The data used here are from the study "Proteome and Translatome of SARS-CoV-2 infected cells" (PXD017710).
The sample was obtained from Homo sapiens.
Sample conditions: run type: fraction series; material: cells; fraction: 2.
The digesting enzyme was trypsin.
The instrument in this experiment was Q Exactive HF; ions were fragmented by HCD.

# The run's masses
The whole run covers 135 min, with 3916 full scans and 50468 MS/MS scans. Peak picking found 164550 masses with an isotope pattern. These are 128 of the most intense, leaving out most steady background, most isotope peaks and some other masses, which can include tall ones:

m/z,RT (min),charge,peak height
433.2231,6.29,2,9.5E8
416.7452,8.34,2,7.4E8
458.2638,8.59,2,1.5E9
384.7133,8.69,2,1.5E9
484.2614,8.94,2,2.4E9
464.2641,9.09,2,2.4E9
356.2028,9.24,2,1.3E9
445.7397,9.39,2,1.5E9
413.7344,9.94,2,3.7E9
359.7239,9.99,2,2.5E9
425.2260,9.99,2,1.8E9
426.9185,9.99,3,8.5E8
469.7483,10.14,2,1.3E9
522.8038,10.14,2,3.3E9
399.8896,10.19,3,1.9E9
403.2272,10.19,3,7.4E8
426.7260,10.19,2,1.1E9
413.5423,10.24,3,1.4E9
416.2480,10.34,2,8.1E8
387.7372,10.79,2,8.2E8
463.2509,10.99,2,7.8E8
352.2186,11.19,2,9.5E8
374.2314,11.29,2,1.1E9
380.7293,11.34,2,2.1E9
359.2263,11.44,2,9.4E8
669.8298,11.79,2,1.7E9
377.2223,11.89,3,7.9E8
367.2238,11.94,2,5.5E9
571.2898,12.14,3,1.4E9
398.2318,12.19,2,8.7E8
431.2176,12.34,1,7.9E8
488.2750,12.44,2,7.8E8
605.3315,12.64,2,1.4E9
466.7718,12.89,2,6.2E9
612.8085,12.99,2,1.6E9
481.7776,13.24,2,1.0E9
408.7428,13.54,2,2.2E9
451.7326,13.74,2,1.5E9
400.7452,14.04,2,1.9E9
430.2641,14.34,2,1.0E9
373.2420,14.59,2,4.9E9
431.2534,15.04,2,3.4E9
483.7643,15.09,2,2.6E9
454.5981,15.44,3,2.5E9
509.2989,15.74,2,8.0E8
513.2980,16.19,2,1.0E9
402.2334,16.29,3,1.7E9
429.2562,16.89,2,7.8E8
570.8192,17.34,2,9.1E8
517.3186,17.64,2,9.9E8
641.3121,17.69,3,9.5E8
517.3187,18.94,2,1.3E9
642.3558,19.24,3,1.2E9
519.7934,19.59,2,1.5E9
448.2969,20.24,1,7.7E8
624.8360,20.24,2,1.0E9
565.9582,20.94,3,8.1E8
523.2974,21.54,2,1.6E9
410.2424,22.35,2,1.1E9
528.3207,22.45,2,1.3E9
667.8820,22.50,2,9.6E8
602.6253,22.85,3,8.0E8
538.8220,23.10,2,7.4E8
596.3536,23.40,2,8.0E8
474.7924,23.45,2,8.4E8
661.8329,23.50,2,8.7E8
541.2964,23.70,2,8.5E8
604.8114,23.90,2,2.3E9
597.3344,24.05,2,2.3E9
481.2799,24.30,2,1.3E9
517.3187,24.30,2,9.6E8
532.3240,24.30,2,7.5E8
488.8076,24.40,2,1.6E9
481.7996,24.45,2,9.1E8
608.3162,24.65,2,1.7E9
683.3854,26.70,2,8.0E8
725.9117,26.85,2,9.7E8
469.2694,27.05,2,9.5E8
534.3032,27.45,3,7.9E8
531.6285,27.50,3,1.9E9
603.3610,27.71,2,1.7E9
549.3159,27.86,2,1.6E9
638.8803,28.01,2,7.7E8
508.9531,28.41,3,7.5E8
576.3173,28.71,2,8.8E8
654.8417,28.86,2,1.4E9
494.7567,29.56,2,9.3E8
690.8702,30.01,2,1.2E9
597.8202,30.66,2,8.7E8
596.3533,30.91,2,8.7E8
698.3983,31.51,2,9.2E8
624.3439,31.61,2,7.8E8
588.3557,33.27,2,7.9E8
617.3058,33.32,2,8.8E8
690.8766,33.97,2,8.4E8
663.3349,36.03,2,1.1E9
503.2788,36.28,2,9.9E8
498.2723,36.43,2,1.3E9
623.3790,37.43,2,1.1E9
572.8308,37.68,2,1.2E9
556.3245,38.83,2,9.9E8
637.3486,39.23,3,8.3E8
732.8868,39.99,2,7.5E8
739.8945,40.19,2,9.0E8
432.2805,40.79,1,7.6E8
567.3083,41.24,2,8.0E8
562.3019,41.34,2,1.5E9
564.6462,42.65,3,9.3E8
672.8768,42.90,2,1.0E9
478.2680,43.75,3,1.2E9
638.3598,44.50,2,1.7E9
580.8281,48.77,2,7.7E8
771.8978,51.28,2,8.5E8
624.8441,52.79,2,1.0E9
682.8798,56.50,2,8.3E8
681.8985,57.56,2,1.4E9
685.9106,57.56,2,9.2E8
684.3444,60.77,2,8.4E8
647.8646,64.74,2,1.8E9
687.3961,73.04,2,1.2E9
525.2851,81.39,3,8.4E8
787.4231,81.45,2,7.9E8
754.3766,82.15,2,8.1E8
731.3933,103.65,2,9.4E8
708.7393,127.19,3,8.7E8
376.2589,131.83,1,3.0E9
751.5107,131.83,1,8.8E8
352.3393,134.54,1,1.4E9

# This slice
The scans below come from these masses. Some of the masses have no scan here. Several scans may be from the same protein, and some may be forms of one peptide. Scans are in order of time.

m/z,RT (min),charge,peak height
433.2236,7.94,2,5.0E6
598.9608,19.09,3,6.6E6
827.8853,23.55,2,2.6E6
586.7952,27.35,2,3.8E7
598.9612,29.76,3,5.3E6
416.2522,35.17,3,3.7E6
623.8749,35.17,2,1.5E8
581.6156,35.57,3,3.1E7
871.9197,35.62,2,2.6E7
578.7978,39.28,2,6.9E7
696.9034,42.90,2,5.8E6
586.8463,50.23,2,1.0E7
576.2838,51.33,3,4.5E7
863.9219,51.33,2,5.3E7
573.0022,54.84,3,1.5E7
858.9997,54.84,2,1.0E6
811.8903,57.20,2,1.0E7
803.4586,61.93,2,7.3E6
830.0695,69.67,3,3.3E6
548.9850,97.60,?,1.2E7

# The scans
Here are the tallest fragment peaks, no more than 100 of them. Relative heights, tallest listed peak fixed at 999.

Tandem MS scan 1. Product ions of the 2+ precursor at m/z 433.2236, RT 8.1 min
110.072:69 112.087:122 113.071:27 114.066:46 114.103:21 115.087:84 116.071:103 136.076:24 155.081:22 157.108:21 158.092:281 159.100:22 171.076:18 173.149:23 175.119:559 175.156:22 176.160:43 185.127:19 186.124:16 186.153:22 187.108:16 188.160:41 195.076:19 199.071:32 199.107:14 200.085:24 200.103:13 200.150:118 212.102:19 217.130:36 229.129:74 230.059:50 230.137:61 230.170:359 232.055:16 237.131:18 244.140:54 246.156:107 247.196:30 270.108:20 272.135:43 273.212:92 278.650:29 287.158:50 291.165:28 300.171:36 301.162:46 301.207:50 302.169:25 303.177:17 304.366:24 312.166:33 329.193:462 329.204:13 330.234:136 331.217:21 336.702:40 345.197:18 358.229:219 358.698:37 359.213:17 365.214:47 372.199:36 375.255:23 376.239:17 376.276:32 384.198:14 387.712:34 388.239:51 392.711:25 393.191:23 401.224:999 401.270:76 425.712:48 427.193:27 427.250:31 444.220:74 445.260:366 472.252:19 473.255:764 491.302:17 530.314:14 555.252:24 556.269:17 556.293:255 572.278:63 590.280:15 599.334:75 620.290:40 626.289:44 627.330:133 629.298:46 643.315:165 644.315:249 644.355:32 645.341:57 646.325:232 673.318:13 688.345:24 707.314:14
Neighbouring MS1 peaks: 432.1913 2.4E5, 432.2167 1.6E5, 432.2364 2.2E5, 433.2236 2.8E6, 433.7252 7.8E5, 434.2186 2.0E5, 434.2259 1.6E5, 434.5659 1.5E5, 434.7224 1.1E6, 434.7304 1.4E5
Interpreted peaks: no assignments
Candidate: no peptide assigned

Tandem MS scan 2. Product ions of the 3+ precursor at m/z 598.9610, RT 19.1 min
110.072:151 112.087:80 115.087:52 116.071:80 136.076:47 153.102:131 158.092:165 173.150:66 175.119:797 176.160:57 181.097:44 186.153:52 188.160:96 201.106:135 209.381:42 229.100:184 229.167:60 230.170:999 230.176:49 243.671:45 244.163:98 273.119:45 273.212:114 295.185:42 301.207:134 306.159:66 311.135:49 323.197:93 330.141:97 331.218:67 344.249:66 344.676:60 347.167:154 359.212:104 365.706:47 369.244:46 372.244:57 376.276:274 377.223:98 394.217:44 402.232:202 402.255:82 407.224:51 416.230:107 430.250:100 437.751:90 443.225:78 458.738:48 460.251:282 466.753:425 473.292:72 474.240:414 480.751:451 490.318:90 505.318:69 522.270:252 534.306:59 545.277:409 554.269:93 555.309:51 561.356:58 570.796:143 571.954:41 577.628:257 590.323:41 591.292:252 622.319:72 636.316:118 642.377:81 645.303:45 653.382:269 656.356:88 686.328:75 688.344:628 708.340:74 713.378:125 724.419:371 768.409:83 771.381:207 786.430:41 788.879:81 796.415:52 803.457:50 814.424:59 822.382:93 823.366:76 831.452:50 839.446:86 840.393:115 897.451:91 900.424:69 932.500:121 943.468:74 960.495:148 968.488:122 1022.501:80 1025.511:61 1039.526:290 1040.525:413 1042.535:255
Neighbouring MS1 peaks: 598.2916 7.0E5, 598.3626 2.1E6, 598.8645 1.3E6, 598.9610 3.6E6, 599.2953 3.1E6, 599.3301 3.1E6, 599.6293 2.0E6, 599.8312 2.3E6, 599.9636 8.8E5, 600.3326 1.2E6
Interpreted peaks:
175.119	y1
347.167	y3
460.251	y4
591.292	y5
688.344	y6
344.676	y6^2
365.706	b5^2
831.452	b6
416.230	b6^2
960.495	b7
480.751	b7^2
554.269	b8^2
158.092	y1-17
273.119	y2-17
330.141	y3-17
443.225	y4-17
771.381	y7-64
900.424	y8-64
555.309	b3-17
656.356	b4-17
713.378	b5-17
814.424	b6-17
407.224	b6-18^2
943.468	b7-17
803.457	a6
932.500	a7
577.628	parent-64^3
112.087	immonium R-17
230.170	intact tag
Candidate: (+229.16)-REGTGTEM(+15.99)PMIGDR - 0.99
Source protein: Peptidyl-prolyl cis-trans isomerase FKBP4 (FKBP4, Q02790)

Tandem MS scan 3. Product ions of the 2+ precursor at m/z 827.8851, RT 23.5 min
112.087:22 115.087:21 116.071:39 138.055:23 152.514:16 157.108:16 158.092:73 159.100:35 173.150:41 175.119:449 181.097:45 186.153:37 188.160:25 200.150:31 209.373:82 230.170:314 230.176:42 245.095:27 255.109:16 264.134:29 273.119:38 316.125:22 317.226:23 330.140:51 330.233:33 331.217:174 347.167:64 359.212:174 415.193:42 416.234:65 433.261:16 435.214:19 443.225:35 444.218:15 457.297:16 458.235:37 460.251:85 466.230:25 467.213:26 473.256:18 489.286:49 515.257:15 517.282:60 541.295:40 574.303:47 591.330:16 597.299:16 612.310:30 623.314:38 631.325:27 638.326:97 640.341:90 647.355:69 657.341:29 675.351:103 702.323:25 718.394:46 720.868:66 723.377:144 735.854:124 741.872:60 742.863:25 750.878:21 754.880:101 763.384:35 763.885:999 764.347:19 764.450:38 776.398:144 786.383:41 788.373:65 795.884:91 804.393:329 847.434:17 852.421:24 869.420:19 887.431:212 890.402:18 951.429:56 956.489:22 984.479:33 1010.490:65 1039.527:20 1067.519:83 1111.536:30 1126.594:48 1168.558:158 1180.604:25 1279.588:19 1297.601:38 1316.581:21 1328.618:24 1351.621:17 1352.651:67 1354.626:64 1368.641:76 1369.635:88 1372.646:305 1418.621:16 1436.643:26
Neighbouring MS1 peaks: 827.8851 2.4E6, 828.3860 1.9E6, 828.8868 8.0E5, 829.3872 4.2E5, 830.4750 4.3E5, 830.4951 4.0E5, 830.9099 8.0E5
Against scan 2, this peptide measures about 140.11 Da lighter. Shared peaks include that scan's y1, y3 and y4.
Interpreted peaks:
175.119	y1
347.167	y3
460.251	y4
359.212	b1
416.234	b2
517.282	b3
574.303	b4
675.351	b5
804.393	b6
951.429	b7
157.108	y1-18
158.092	y1-17
273.119	y2-17
330.140	y3-17
443.225	y4-17
640.341	y6-64
657.341	b5-18
786.383	b6-18
887.431	b7-64
984.479	b8-64
331.217	a1
489.286	a3
647.355	a5
776.398	a6
795.884	parent-64^2
112.087	immonium R-17
230.170	intact tag
Candidate: (+229.16)-EGTGTEM(+15.99)PM(+15.99)IGDR - 0.99
Source protein: Peptidyl-prolyl cis-trans isomerase FKBP4 (FKBP4, Q02790)

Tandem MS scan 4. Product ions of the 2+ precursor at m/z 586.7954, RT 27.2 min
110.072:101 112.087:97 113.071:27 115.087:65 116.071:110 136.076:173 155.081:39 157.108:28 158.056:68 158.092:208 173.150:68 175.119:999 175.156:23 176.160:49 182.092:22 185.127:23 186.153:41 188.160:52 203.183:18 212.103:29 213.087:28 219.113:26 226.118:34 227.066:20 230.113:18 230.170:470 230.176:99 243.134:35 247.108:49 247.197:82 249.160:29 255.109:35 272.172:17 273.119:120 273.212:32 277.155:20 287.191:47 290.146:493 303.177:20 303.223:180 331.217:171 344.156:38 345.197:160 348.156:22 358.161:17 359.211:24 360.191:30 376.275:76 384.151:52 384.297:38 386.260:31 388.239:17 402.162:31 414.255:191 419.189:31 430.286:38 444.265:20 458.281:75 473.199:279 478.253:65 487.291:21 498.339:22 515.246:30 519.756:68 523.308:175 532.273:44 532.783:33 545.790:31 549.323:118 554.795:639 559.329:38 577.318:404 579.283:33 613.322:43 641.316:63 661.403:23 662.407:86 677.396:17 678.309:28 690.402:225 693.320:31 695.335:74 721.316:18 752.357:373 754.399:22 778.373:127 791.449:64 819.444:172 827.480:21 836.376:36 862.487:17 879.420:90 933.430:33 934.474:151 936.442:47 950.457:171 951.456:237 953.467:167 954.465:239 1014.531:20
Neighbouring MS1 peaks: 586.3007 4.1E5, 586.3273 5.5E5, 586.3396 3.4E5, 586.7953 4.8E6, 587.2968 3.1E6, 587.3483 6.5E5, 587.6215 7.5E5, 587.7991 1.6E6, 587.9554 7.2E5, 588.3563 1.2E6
Interpreted peaks:
175.119	y1
290.146	y2
419.189	y3
532.273	y4
695.335	y5
331.217	b1
478.253	b2
641.316	b3
754.399	b4
157.108	y1-18
158.092	y1-17
273.119	y2-17
402.162	y3-17
515.246	y4-17
678.309	y5-17
778.373	y6-64
414.255	b2-64
577.318	b3-64
690.402	b4-64
819.444	b5-64
934.474	b6-64
303.223	a1
613.322	a3
554.795	parent-64^2
358.161	int. LED
112.087	immonium R-17
136.076	immonium Y
230.170	intact tag
Candidate: (+229.16)-TM(+15.99)YLEDR - 0.99
Source protein: Ras-related protein Rab-6A (RAB6A, P20340) (or a close relative)

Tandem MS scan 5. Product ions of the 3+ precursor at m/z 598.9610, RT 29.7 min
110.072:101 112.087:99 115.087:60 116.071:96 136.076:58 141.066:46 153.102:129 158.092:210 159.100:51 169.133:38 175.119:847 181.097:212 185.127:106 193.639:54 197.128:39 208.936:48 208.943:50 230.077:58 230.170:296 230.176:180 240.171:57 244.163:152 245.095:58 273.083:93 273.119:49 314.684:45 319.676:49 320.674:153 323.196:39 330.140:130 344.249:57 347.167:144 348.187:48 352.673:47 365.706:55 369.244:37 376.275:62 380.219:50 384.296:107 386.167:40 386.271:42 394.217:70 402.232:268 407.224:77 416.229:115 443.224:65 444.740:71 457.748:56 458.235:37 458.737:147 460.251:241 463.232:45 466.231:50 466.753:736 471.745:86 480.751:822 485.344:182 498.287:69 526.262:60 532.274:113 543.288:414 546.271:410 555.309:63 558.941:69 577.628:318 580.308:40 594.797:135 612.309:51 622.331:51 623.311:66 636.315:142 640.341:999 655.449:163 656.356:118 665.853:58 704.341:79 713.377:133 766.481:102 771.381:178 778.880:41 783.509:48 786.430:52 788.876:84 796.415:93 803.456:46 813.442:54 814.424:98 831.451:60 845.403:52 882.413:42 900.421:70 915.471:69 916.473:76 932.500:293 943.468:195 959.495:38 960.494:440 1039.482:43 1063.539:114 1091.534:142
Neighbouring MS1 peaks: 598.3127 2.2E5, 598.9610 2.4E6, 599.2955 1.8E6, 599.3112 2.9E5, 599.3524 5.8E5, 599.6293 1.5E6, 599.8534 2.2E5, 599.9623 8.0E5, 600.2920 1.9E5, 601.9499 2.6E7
Same precursor as scan 2, but 11 min later. A modification may sit on another residue here, which would move the fragments between the two sites. The peaks in common include that scan's b5^2, b6, b6^2, b7, b7^2, y1, y3 and y4.
Interpreted peaks:
175.119	y1
347.167	y3
460.251	y4
704.341	y6
352.673	y6^2
386.271	b1
193.639	b1^2
365.706	b5^2
831.451	b6
416.229	b6^2
960.494	b7
480.751	b7^2
1091.534	b8
546.271	b8^2
594.797	b9^2
158.092	y1-17
273.119	y2-17
330.140	y3-17
443.224	y4-17
543.288	y5-64
640.341	y6-64
320.674	y6-64^2
771.381	y7-64
900.421	y8-64
498.287	b2-17
555.309	b3-17
656.356	b4-17
713.377	b5-17
813.442	b6-18
814.424	b6-17
407.224	b6-18^2
943.468	b7-17
471.745	b7-18^2
803.456	a6
932.500	a7
1063.539	a8
577.628	parent-64^3
112.087	immonium R-17
230.170	intact tag
Candidate: (+229.16)-REGTGTEMPM(+15.99)IGDR - 0.99
Source protein: Peptidyl-prolyl cis-trans isomerase FKBP4 (FKBP4, Q02790)

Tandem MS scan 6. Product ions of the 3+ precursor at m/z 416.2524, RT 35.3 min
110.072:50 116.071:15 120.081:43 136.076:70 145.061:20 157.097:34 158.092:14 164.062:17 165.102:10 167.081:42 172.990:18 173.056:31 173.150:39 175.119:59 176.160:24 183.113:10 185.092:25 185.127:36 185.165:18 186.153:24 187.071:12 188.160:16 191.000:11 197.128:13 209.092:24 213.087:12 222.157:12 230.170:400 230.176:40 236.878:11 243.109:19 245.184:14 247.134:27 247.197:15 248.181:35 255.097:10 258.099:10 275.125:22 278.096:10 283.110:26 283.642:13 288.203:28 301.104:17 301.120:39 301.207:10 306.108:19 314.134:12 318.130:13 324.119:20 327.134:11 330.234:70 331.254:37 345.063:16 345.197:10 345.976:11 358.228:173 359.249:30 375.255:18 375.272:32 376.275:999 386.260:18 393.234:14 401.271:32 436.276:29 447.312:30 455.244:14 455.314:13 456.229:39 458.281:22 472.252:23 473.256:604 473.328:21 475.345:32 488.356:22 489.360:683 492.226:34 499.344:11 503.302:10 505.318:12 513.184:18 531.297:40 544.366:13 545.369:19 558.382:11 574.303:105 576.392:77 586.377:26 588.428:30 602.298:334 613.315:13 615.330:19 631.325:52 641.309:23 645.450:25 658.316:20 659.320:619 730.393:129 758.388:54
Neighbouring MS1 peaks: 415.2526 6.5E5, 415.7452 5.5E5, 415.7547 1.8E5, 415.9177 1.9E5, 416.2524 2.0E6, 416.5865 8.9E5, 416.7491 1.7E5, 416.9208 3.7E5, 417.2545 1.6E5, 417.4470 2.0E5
Interpreted peaks:
376.275	y1
489.360	y2
245.184	y2^2
588.428	y3
645.450	y4
358.228	b1
473.256	b2
602.298	b3
659.320	b4
758.388	b5
359.249	y1-17
455.244	b2-18
456.229	b2-17
641.309	b4-18
330.234	a1
574.303	a3
631.325	a4
730.393	a5
157.097	int. GV
187.071	int. EG
230.170	intact tag
Candidate: (+229.16)-QDEGVLK(+229.16) - 0.99
Source protein: Peptidyl-prolyl cis-trans isomerase FKBP4 (FKBP4, Q02790)

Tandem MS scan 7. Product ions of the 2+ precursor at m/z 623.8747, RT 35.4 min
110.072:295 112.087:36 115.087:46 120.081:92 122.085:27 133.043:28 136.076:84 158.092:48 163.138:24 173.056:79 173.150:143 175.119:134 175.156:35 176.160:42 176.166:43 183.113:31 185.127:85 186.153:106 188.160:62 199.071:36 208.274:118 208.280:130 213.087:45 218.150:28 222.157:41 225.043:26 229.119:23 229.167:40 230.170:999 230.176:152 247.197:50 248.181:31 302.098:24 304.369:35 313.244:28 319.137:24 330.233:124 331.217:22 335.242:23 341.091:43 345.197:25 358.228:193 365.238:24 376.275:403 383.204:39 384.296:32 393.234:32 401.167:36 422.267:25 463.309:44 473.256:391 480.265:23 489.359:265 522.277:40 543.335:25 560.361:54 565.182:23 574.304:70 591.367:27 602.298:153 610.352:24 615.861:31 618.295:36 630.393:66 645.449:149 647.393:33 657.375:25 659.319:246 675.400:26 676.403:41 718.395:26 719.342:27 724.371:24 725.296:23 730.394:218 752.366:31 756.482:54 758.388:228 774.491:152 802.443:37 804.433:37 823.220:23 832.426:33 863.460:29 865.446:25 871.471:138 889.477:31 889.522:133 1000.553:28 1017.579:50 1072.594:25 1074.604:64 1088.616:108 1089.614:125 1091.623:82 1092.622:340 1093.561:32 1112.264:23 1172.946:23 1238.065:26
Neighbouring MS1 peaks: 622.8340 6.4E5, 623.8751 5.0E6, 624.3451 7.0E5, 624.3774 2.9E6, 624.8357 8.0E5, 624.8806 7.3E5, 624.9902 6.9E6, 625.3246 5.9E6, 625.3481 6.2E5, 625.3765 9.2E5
The same neutral mass as scan 6, at another charge and at about the same time. Shared peaks include scan 6's b1, b2, b3, b4, b5, y1, y2 and y4.
Interpreted peaks:
376.275	y1
489.359	y2
645.449	y4
774.491	y5
889.522	y6
358.228	b1
473.256	b2
602.298	b3
659.319	b4
758.388	b5
871.471	b6
756.482	y5-18
330.233	a1
574.304	a3
730.394	a5
302.098	int. DEG
401.167	int. DEGV
230.170	intact tag
Candidate: (+229.16)-QDEGVLK(+229.16) - 0.99
Source protein: Peptidyl-prolyl cis-trans isomerase FKBP4 (FKBP4, Q02790)

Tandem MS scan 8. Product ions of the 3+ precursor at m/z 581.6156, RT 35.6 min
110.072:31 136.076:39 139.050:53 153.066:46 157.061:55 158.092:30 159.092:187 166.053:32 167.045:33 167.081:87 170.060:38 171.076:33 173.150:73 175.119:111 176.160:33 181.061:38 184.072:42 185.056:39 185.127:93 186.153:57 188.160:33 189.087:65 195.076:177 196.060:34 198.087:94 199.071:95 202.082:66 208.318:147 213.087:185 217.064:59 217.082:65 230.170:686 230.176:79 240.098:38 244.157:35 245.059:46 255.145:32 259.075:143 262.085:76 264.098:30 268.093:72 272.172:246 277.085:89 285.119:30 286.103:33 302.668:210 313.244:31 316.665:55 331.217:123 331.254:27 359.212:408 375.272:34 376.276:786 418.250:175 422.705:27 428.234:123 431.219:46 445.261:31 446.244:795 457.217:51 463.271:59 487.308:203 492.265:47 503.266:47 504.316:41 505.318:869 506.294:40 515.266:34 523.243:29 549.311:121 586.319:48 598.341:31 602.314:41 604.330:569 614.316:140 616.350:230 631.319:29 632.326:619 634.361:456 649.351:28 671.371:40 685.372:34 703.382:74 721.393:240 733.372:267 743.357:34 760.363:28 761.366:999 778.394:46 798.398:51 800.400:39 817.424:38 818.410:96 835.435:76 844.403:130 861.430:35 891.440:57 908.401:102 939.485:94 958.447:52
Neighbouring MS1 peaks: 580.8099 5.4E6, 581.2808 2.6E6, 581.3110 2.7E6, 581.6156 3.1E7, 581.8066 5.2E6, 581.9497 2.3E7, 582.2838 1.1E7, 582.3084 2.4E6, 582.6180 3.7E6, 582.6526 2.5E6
Interpreted peaks:
376.276	y1
505.318	y2
634.361	y3
721.393	y4
835.435	y5
359.212	b1
446.244	b2
632.326	b3
761.366	b4
908.401	b5
487.308	y2-18
244.157	y2-18^2
616.350	y3-18
703.382	y4-18
817.424	y5-18
818.410	y5-17
428.234	b2-18
614.316	b3-18
743.357	b4-18
844.403	b5-64
958.447	b6-64
331.217	a1
418.250	a2
604.330	a3
733.372	a4
184.072	int. NS-18
189.087	int. SE-28
199.071	int. SE-18
202.082	int. NS
217.082	int. SE
259.075	int. EM(+15.99)-18
262.085	int. M(+15.99)N
277.085	int. EM(+15.99)
159.092	immonium W
230.170	intact tag
Candidate: (+229.16)-ESWEM(+15.99)NSEEK(+229.16) - 0.99
Source protein: Peptidyl-prolyl cis-trans isomerase FKBP4 (FKBP4, Q02790)

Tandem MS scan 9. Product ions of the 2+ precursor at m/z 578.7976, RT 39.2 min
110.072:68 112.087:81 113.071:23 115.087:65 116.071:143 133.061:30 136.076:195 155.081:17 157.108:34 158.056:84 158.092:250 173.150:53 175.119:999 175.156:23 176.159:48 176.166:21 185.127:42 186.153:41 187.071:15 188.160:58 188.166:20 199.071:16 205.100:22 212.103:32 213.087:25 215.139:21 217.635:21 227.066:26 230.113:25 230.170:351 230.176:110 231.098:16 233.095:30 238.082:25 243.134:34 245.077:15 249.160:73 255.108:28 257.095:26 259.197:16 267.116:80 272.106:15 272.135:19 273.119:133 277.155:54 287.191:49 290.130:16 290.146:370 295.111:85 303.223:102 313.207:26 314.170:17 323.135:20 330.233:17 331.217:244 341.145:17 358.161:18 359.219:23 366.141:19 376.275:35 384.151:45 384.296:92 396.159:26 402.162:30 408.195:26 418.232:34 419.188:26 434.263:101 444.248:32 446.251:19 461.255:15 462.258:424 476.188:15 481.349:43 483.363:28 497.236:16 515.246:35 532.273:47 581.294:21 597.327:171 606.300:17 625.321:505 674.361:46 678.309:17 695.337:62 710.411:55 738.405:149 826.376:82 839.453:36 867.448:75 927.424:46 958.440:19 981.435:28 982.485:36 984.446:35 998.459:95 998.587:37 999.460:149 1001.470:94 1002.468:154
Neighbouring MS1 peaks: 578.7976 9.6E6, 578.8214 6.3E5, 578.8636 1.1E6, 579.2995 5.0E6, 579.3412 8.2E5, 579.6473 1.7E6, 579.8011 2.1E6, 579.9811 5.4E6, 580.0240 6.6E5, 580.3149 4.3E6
Compared with scan 4, the neutral mass is about 16.00 Da lighter. Shared peaks include that scan's b1, y1, y2, y3, y4 and y5. Moved by the same mass: that scan's b2 to 462.258, b3 to 625.321, b4 to 738.405.
Interpreted peaks:
175.119	y1
290.146	y2
419.188	y3
532.273	y4
695.337	y5
826.376	y6
331.217	b1
462.258	b2
625.321	b3
738.405	b4
867.448	b5
157.108	y1-18
158.092	y1-17
272.135	y2-18
273.119	y2-17
402.162	y3-17
515.246	y4-17
678.309	y5-17
444.248	b2-18
303.223	a1
434.263	a2
597.327	a3
710.411	a4
839.453	a5
215.139	int. LE-28
227.066	int. ED-18
243.134	int. LE
245.077	int. ED
249.160	int. YL-28
267.116	int. MY-28
277.155	int. YL
295.111	int. MY
358.161	int. LED
408.195	int. MYL
112.087	immonium R-17
136.076	immonium Y
230.170	intact tag
Candidate: (+229.16)-TMYLEDR - 0.99
Source protein: Ras-related protein Rab-6A (RAB6A, P20340) (or a close relative)

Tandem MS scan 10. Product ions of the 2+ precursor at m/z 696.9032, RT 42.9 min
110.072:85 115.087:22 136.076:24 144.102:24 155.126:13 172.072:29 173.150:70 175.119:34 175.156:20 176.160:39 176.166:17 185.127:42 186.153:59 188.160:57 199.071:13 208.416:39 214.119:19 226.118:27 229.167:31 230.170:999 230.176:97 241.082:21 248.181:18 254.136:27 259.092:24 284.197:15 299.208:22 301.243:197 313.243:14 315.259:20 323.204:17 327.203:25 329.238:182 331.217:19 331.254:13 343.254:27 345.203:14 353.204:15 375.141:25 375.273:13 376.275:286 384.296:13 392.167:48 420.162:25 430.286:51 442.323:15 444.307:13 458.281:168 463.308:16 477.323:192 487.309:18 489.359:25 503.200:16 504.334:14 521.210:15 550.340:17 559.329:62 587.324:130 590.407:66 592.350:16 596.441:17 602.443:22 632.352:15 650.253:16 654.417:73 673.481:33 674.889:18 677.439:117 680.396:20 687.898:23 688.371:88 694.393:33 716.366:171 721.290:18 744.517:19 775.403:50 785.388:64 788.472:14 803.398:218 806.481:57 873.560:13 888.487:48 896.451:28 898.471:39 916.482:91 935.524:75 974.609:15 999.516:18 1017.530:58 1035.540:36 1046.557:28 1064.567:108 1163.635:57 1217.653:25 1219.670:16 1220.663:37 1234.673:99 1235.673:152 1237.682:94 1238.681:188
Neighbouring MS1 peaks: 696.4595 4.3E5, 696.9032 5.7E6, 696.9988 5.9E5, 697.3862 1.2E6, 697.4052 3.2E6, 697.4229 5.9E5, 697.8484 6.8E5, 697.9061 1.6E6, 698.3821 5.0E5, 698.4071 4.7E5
Interpreted peaks:
376.275	y1
477.323	y2
590.407	y3
677.439	y4
806.481	y5
935.524	y6
1064.567	y7
329.238	b1
458.281	b2
587.324	b3
716.366	b4
803.398	b5
916.482	b6
1017.530	b7
788.472	y5-18
1046.557	y7-18
785.388	b5-18
898.471	b6-18
999.516	b7-18
301.243	a1
430.286	a2
559.329	a3
688.371	a4
775.403	a5
888.487	a6
687.898	parent-18^2
241.082	int. EE-18
259.092	int. EE
230.170	intact tag
Candidate: (+229.16)-VEEESITK(+229.16) - 0.99
Source protein: CAP-Gly domain-containing linker protein 1 (CLIP1, P30622) (or a close relative)

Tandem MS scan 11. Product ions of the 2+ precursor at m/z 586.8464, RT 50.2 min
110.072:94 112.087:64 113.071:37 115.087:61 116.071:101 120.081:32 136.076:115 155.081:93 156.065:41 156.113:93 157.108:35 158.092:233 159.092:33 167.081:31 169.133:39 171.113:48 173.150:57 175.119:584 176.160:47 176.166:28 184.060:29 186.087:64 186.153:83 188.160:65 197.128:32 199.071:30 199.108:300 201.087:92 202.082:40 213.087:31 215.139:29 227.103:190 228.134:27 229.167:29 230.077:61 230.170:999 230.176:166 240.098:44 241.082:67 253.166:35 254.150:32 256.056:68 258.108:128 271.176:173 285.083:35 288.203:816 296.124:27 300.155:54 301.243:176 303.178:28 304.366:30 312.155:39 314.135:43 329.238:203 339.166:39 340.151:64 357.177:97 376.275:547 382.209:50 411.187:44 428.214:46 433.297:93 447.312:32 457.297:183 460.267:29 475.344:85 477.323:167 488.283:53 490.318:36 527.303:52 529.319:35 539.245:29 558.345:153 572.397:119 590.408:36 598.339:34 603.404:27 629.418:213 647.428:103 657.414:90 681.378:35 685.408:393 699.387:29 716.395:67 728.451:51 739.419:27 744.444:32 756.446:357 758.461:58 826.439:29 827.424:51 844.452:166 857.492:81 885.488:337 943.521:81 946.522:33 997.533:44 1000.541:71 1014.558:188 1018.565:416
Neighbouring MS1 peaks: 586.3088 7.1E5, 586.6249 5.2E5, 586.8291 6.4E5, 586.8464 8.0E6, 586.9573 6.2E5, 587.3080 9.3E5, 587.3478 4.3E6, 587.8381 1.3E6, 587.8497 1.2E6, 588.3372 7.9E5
Interpreted peaks:
175.119	y1
288.203	y2
488.283	y4
716.395	y6
844.452	y7
329.238	b1
457.297	b2
685.408	b4
756.446	b5
885.488	b6
157.108	y1-18
158.092	y1-17
271.176	y2-17
826.439	y7-18
827.424	y7-17
739.419	b5-17
301.243	a1
558.345	a3
657.414	a4
728.451	a5
857.492	a6
300.155	int. EVA
339.166	int. QEV-18
357.177	int. QEV
428.214	int. QEVA
112.087	immonium R-17
230.170	intact tag
Candidate: (+229.16)-VQEVAELR - 0.98
Source protein: CAP-Gly domain-containing linker protein 1 (CLIP1, P30622)

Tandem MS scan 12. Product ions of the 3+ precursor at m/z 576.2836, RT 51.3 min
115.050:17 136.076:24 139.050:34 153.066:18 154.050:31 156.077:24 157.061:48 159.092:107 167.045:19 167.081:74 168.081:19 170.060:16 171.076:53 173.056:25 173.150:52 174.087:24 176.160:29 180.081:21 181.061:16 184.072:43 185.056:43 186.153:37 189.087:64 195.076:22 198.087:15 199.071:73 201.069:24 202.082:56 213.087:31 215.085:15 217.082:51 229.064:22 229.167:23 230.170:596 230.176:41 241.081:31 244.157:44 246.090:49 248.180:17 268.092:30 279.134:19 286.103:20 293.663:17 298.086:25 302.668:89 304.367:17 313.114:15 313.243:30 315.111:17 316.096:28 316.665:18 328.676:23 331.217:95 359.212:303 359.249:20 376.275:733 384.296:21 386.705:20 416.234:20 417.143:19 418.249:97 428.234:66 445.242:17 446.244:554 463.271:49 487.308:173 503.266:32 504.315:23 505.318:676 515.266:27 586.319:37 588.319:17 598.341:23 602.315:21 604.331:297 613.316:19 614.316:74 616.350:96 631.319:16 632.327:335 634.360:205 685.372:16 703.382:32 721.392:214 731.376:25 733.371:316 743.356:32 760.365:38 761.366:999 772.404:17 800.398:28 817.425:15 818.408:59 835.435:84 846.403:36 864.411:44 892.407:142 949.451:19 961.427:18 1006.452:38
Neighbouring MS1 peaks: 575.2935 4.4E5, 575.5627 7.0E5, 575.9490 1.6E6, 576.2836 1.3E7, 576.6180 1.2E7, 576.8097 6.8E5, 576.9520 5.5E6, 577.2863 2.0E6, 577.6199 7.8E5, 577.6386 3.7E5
Relative to scan 8, this peptide measures about 16.00 Da lighter. The peaks in common include scan 8's b2, b3, b4, y1, y2, y3, y4 and y5. Shifted by that mass: that scan's b5 to 892.407.
Interpreted peaks:
376.275	y1
505.318	y2
634.360	y3
721.392	y4
835.435	y5
359.212	b1
446.244	b2
632.327	b3
761.366	b4
892.407	b5
1006.452	b6
359.249	y1-17
487.308	y2-18
244.157	y2-18^2
616.350	y3-18
703.382	y4-18
817.425	y5-18
818.408	y5-17
949.451	y6-17
428.234	b2-18
614.316	b3-18
743.356	b4-18
331.217	a1
418.249	a2
604.331	a3
733.371	a4
864.411	a5
174.087	int. NS-28
184.072	int. NS-18
189.087	int. SE-28
199.071	int. SE-18
202.082	int. NS
217.082	int. SE
246.090	int. MN
159.092	immonium W
230.170	intact tag
Candidate: (+229.16)-ESWEMNSEEK(+229.16) - 0.99
Source protein: Peptidyl-prolyl cis-trans isomerase FKBP4 (FKBP4, Q02790)

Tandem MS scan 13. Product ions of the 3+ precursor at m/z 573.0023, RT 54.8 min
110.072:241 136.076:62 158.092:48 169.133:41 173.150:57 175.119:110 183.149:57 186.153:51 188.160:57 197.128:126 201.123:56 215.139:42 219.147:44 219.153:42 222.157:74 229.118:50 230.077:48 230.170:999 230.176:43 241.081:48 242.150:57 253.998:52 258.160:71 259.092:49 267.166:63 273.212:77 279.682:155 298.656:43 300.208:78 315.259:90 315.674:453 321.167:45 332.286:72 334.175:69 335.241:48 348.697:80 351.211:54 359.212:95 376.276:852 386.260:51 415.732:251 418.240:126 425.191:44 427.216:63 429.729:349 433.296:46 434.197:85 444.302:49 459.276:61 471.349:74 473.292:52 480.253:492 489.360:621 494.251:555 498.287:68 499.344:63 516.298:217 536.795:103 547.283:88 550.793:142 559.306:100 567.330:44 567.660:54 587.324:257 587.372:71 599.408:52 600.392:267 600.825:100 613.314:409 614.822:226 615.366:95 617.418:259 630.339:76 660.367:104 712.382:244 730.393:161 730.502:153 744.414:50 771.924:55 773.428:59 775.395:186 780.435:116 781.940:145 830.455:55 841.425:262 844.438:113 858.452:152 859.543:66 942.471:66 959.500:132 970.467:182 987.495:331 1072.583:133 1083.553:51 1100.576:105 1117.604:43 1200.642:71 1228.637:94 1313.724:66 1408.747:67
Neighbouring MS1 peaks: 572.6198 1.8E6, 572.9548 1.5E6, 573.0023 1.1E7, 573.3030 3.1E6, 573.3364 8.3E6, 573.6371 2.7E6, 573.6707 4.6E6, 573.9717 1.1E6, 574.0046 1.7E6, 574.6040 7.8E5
Interpreted peaks:
376.276	y1
489.360	y2
617.418	y3
730.502	y4
859.543	y5
359.212	b1
258.160	b2^2
630.339	b3
315.674	b3^2
858.452	b5
429.729	b5^2
987.495	b6
494.251	b6^2
1100.576	b7
550.793	b7^2
1228.637	b8
614.822	b8^2
471.349	y2-18
599.408	y3-18
600.392	y3-17
498.287	b2-17
613.314	b3-17
712.382	b4-17
841.425	b5-17
970.467	b6-17
1083.553	b7-17
830.455	a5
959.500	a6
1072.583	a7
1200.642	a8
567.330	parent-17^3
201.123	int. VE-28
229.118	int. VE
241.081	int. EE-18
242.150	int. LQ
259.092	int. EE
230.170	intact tag
567.660	parent-17^3 isotope
Candidate: (+229.16)-ERDVEELQLK(+229.16) - 0.99
Source protein: CAP-Gly domain-containing linker protein 1 (CLIP1, P30622)
Likely interfering peptide: (+229.16)-AGTGVDNVDLEAATR, 3+, precursor 573.30. Ions: y1 175.119, y4 418.240, b3 459.276, b4 516.298, y5 547.283, b5 615.366, y6 660.367, b6 730.393, y7 775.395, b7 844.438

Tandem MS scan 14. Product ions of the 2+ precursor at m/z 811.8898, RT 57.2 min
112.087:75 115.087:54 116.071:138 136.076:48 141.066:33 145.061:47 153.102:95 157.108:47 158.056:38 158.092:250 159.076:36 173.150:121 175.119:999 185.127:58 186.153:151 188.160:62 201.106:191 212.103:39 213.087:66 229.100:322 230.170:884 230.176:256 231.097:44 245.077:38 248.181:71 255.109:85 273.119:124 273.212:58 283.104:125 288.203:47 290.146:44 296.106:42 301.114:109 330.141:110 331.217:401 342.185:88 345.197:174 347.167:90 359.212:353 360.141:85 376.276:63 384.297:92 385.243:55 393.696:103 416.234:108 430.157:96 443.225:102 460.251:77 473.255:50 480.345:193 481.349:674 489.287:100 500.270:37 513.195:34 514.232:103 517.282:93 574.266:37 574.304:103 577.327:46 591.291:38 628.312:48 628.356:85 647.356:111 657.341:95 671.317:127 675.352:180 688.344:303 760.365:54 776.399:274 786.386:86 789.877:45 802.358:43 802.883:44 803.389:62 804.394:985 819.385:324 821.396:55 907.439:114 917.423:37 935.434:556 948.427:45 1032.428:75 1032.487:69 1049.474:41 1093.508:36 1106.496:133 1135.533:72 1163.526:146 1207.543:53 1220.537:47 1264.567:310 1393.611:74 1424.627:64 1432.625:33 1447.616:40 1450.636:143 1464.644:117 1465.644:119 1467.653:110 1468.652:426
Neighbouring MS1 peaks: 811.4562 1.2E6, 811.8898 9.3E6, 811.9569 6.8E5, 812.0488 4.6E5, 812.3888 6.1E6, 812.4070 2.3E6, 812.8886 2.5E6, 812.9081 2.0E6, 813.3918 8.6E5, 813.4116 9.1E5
Relative to scan 3, this peptide measures about 31.99 Da lighter. Recurring here: scan 3's b2, b3, b4, b5, b6, y1, y3 and y4.
Interpreted peaks:
175.119	y1
290.146	y2
347.167	y3
460.251	y4
591.291	y5
688.344	y6
819.385	y7
948.427	y8
1049.474	y9
1106.496	y10
1207.543	y11
1264.567	y12
359.212	b1
416.234	b2
517.282	b3
574.304	b4
675.352	b5
804.394	b6
935.434	b7
1032.487	b8
1163.526	b9
157.108	y1-18
158.092	y1-17
273.119	y2-17
330.141	y3-17
443.225	y4-17
574.266	y5-17
671.317	y6-17
802.358	y7-17
657.341	b5-18
786.386	b6-18
917.423	b7-18
331.217	a1
489.287	a3
647.356	a5
776.399	a6
907.439	a7
1135.533	a9
802.883	parent-18^2
141.066	int. GT-18
159.076	int. GT
201.106	int. MP-28
213.087	int. TE-18
229.100	int. MP
231.097	int. TE
342.185	int. PMI
360.141	int. MPM
514.232	int. PMIGD
112.087	immonium R-17
230.170	intact tag
803.389	parent-18^2 isotope
Candidate: (+229.16)-EGTGTEMPMIGDR - 0.99
Source protein: Peptidyl-prolyl cis-trans isomerase FKBP4 (FKBP4, Q02790)

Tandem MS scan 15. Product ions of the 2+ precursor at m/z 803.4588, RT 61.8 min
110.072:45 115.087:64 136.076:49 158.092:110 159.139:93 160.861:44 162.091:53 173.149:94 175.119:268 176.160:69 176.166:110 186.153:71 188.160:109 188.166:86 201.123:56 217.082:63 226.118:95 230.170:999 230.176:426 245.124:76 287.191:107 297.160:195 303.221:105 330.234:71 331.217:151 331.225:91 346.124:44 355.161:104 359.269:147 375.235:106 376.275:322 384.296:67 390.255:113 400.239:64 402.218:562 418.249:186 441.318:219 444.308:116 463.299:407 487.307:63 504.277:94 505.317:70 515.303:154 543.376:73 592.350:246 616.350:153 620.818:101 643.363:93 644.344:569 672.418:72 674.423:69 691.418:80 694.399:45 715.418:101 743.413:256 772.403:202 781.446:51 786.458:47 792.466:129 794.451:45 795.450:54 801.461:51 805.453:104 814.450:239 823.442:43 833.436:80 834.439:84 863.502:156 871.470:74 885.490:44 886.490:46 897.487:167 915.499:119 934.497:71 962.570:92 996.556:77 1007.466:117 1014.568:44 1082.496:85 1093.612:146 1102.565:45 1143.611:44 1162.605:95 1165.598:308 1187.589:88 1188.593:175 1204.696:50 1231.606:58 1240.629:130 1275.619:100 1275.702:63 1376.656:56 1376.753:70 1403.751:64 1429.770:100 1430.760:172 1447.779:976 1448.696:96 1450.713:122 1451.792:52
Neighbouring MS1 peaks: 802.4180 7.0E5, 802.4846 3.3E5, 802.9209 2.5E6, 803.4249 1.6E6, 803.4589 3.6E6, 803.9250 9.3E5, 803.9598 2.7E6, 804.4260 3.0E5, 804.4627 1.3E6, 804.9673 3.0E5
Interpreted peaks:
376.275	y1
505.317	y2
592.350	y3
691.418	y4
792.466	y5
863.502	y6
962.570	y7
1204.696	y9
287.191	b1
402.218	b2
515.303	b3
644.344	b4
743.413	b5
814.450	b6
915.499	b7
1014.568	b8
897.487	b7-18
996.556	b8-18
487.307	a3
616.350	a4
715.418	a5
786.458	a6
794.451	parent-18^2
230.170	intact tag
Candidate: (+229.16)-GDLEVATVSEK(+229.16) - 0.99
Source protein: a variant or close relative of CAP-Gly domain-containing linker protein 1 (CLIP1, P30622)

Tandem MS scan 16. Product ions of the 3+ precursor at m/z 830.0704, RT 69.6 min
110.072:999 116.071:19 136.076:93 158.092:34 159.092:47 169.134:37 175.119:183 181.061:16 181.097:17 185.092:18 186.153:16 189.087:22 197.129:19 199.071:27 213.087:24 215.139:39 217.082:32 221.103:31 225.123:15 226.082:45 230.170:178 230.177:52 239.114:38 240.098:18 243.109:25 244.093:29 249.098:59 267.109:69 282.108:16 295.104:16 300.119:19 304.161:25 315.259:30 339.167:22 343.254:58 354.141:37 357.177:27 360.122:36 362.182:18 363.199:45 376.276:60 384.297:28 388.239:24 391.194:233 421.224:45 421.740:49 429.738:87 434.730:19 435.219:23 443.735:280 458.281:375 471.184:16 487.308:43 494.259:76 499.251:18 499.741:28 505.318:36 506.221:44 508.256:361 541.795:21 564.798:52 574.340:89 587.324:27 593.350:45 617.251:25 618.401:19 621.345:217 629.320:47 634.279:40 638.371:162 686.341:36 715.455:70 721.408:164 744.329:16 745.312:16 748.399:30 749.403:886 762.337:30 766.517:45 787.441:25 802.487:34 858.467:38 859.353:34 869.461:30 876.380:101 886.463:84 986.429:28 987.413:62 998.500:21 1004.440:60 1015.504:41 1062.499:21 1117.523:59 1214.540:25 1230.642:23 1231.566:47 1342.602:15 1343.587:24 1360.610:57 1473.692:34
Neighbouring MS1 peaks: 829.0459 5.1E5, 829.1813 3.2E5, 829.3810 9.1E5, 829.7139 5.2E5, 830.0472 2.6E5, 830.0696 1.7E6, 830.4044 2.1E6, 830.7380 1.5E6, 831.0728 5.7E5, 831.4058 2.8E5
Interpreted peaks:
175.119	y1
304.161	y2
391.194	y3
506.221	y4
634.279	y5
762.337	y6
876.380	y7
1004.440	y8
1117.523	y9
1231.566	y10
1360.610	y11
1473.692	y12
343.254	b1
458.281	b2
621.345	b3
749.403	b4
886.463	b5
443.735	b5^2
1015.504	b6
508.256	b6^2
564.798	b7^2
629.320	b8^2
686.341	b9^2
158.092	y1-17
617.251	y5-17
744.329	y6-18
745.312	y6-17
859.353	y7-17
986.429	y8-18
987.413	y8-17
1214.540	y10-17
1342.602	y11-18
1343.587	y11-17
434.730	b5-18^2
435.219	b5-17^2
499.251	b6-18^2
499.741	b6-17^2
315.259	a1
593.350	a3
721.408	a4
858.467	a5
189.087	int. SE-28
199.071	int. SE-18
217.082	int. SE
226.082	int. EN-18
239.114	int. HE-28
243.109	int. QN
244.093	int. EN
249.098	int. HE-18
267.109	int. HE
339.167	int. IEN-18
357.177	int. IEN
110.072	immonium H
136.076	immonium Y
230.170	intact tag
Candidate: (+229.16)-LDYQHEIENLQNQQDSER - 0.99
Source protein: CAP-Gly domain-containing linker protein 1 (CLIP1, P30622)

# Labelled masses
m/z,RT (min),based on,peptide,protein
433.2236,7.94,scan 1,unknown,-
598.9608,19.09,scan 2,(+229.16)-REGTGTEM(+15.99)PMIGDR,FKBP4
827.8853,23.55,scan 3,(+229.16)-EGTGTEM(+15.99)PM(+15.99)IGDR,FKBP4
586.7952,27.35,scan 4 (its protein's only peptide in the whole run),(+229.16)-TM(+15.99)YLEDR,RAB6A (or a close relative) (rests on one peptide)
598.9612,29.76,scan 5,(+229.16)-REGTGTEMPM(+15.99)IGDR,FKBP4
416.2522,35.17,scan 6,(+229.16)-QDEGVLK(+229.16),FKBP4
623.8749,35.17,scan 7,(+229.16)-QDEGVLK(+229.16),FKBP4
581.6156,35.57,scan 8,(+229.16)-ESWEM(+15.99)NSEEK(+229.16),FKBP4
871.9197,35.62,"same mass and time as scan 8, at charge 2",(+229.16)-ESWEM(+15.99)NSEEK(+229.16),FKBP4
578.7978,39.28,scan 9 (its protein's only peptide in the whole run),(+229.16)-TMYLEDR,RAB6A (or a close relative) (rests on one peptide)
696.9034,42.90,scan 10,(+229.16)-VEEESITK(+229.16),CLIP1 (or a close relative)
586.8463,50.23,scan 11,(+229.16)-VQEVAELR,CLIP1
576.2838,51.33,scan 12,(+229.16)-ESWEMNSEEK(+229.16),FKBP4
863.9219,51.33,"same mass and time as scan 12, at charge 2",(+229.16)-ESWEMNSEEK(+229.16),FKBP4
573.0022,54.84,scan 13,(+229.16)-ERDVEELQLK(+229.16),CLIP1
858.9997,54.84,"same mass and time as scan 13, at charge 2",(+229.16)-ERDVEELQLK(+229.16),CLIP1
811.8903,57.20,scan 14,(+229.16)-EGTGTEMPMIGDR,FKBP4
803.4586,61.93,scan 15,(+229.16)-GDLEVATVSEK(+229.16),a variant or close relative of CLIP1
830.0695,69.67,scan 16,(+229.16)-LDYQHEIENLQNQQDSER,CLIP1
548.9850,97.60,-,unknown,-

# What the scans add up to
- Scans 2, 3, 5, 6, 7, 8, 12 and 14: 4 peptides of Peptidyl-prolyl cis-trans isomerase FKBP4 (FKBP4, Q02790). These scans cover residues 29-35, 39-52 and 257-266 of its 459 residues.
- Scans 10, 11, 13, 15 and 16: 5 peptides of CAP-Gly domain-containing linker protein 1 (CLIP1, P30622) or of its close relatives.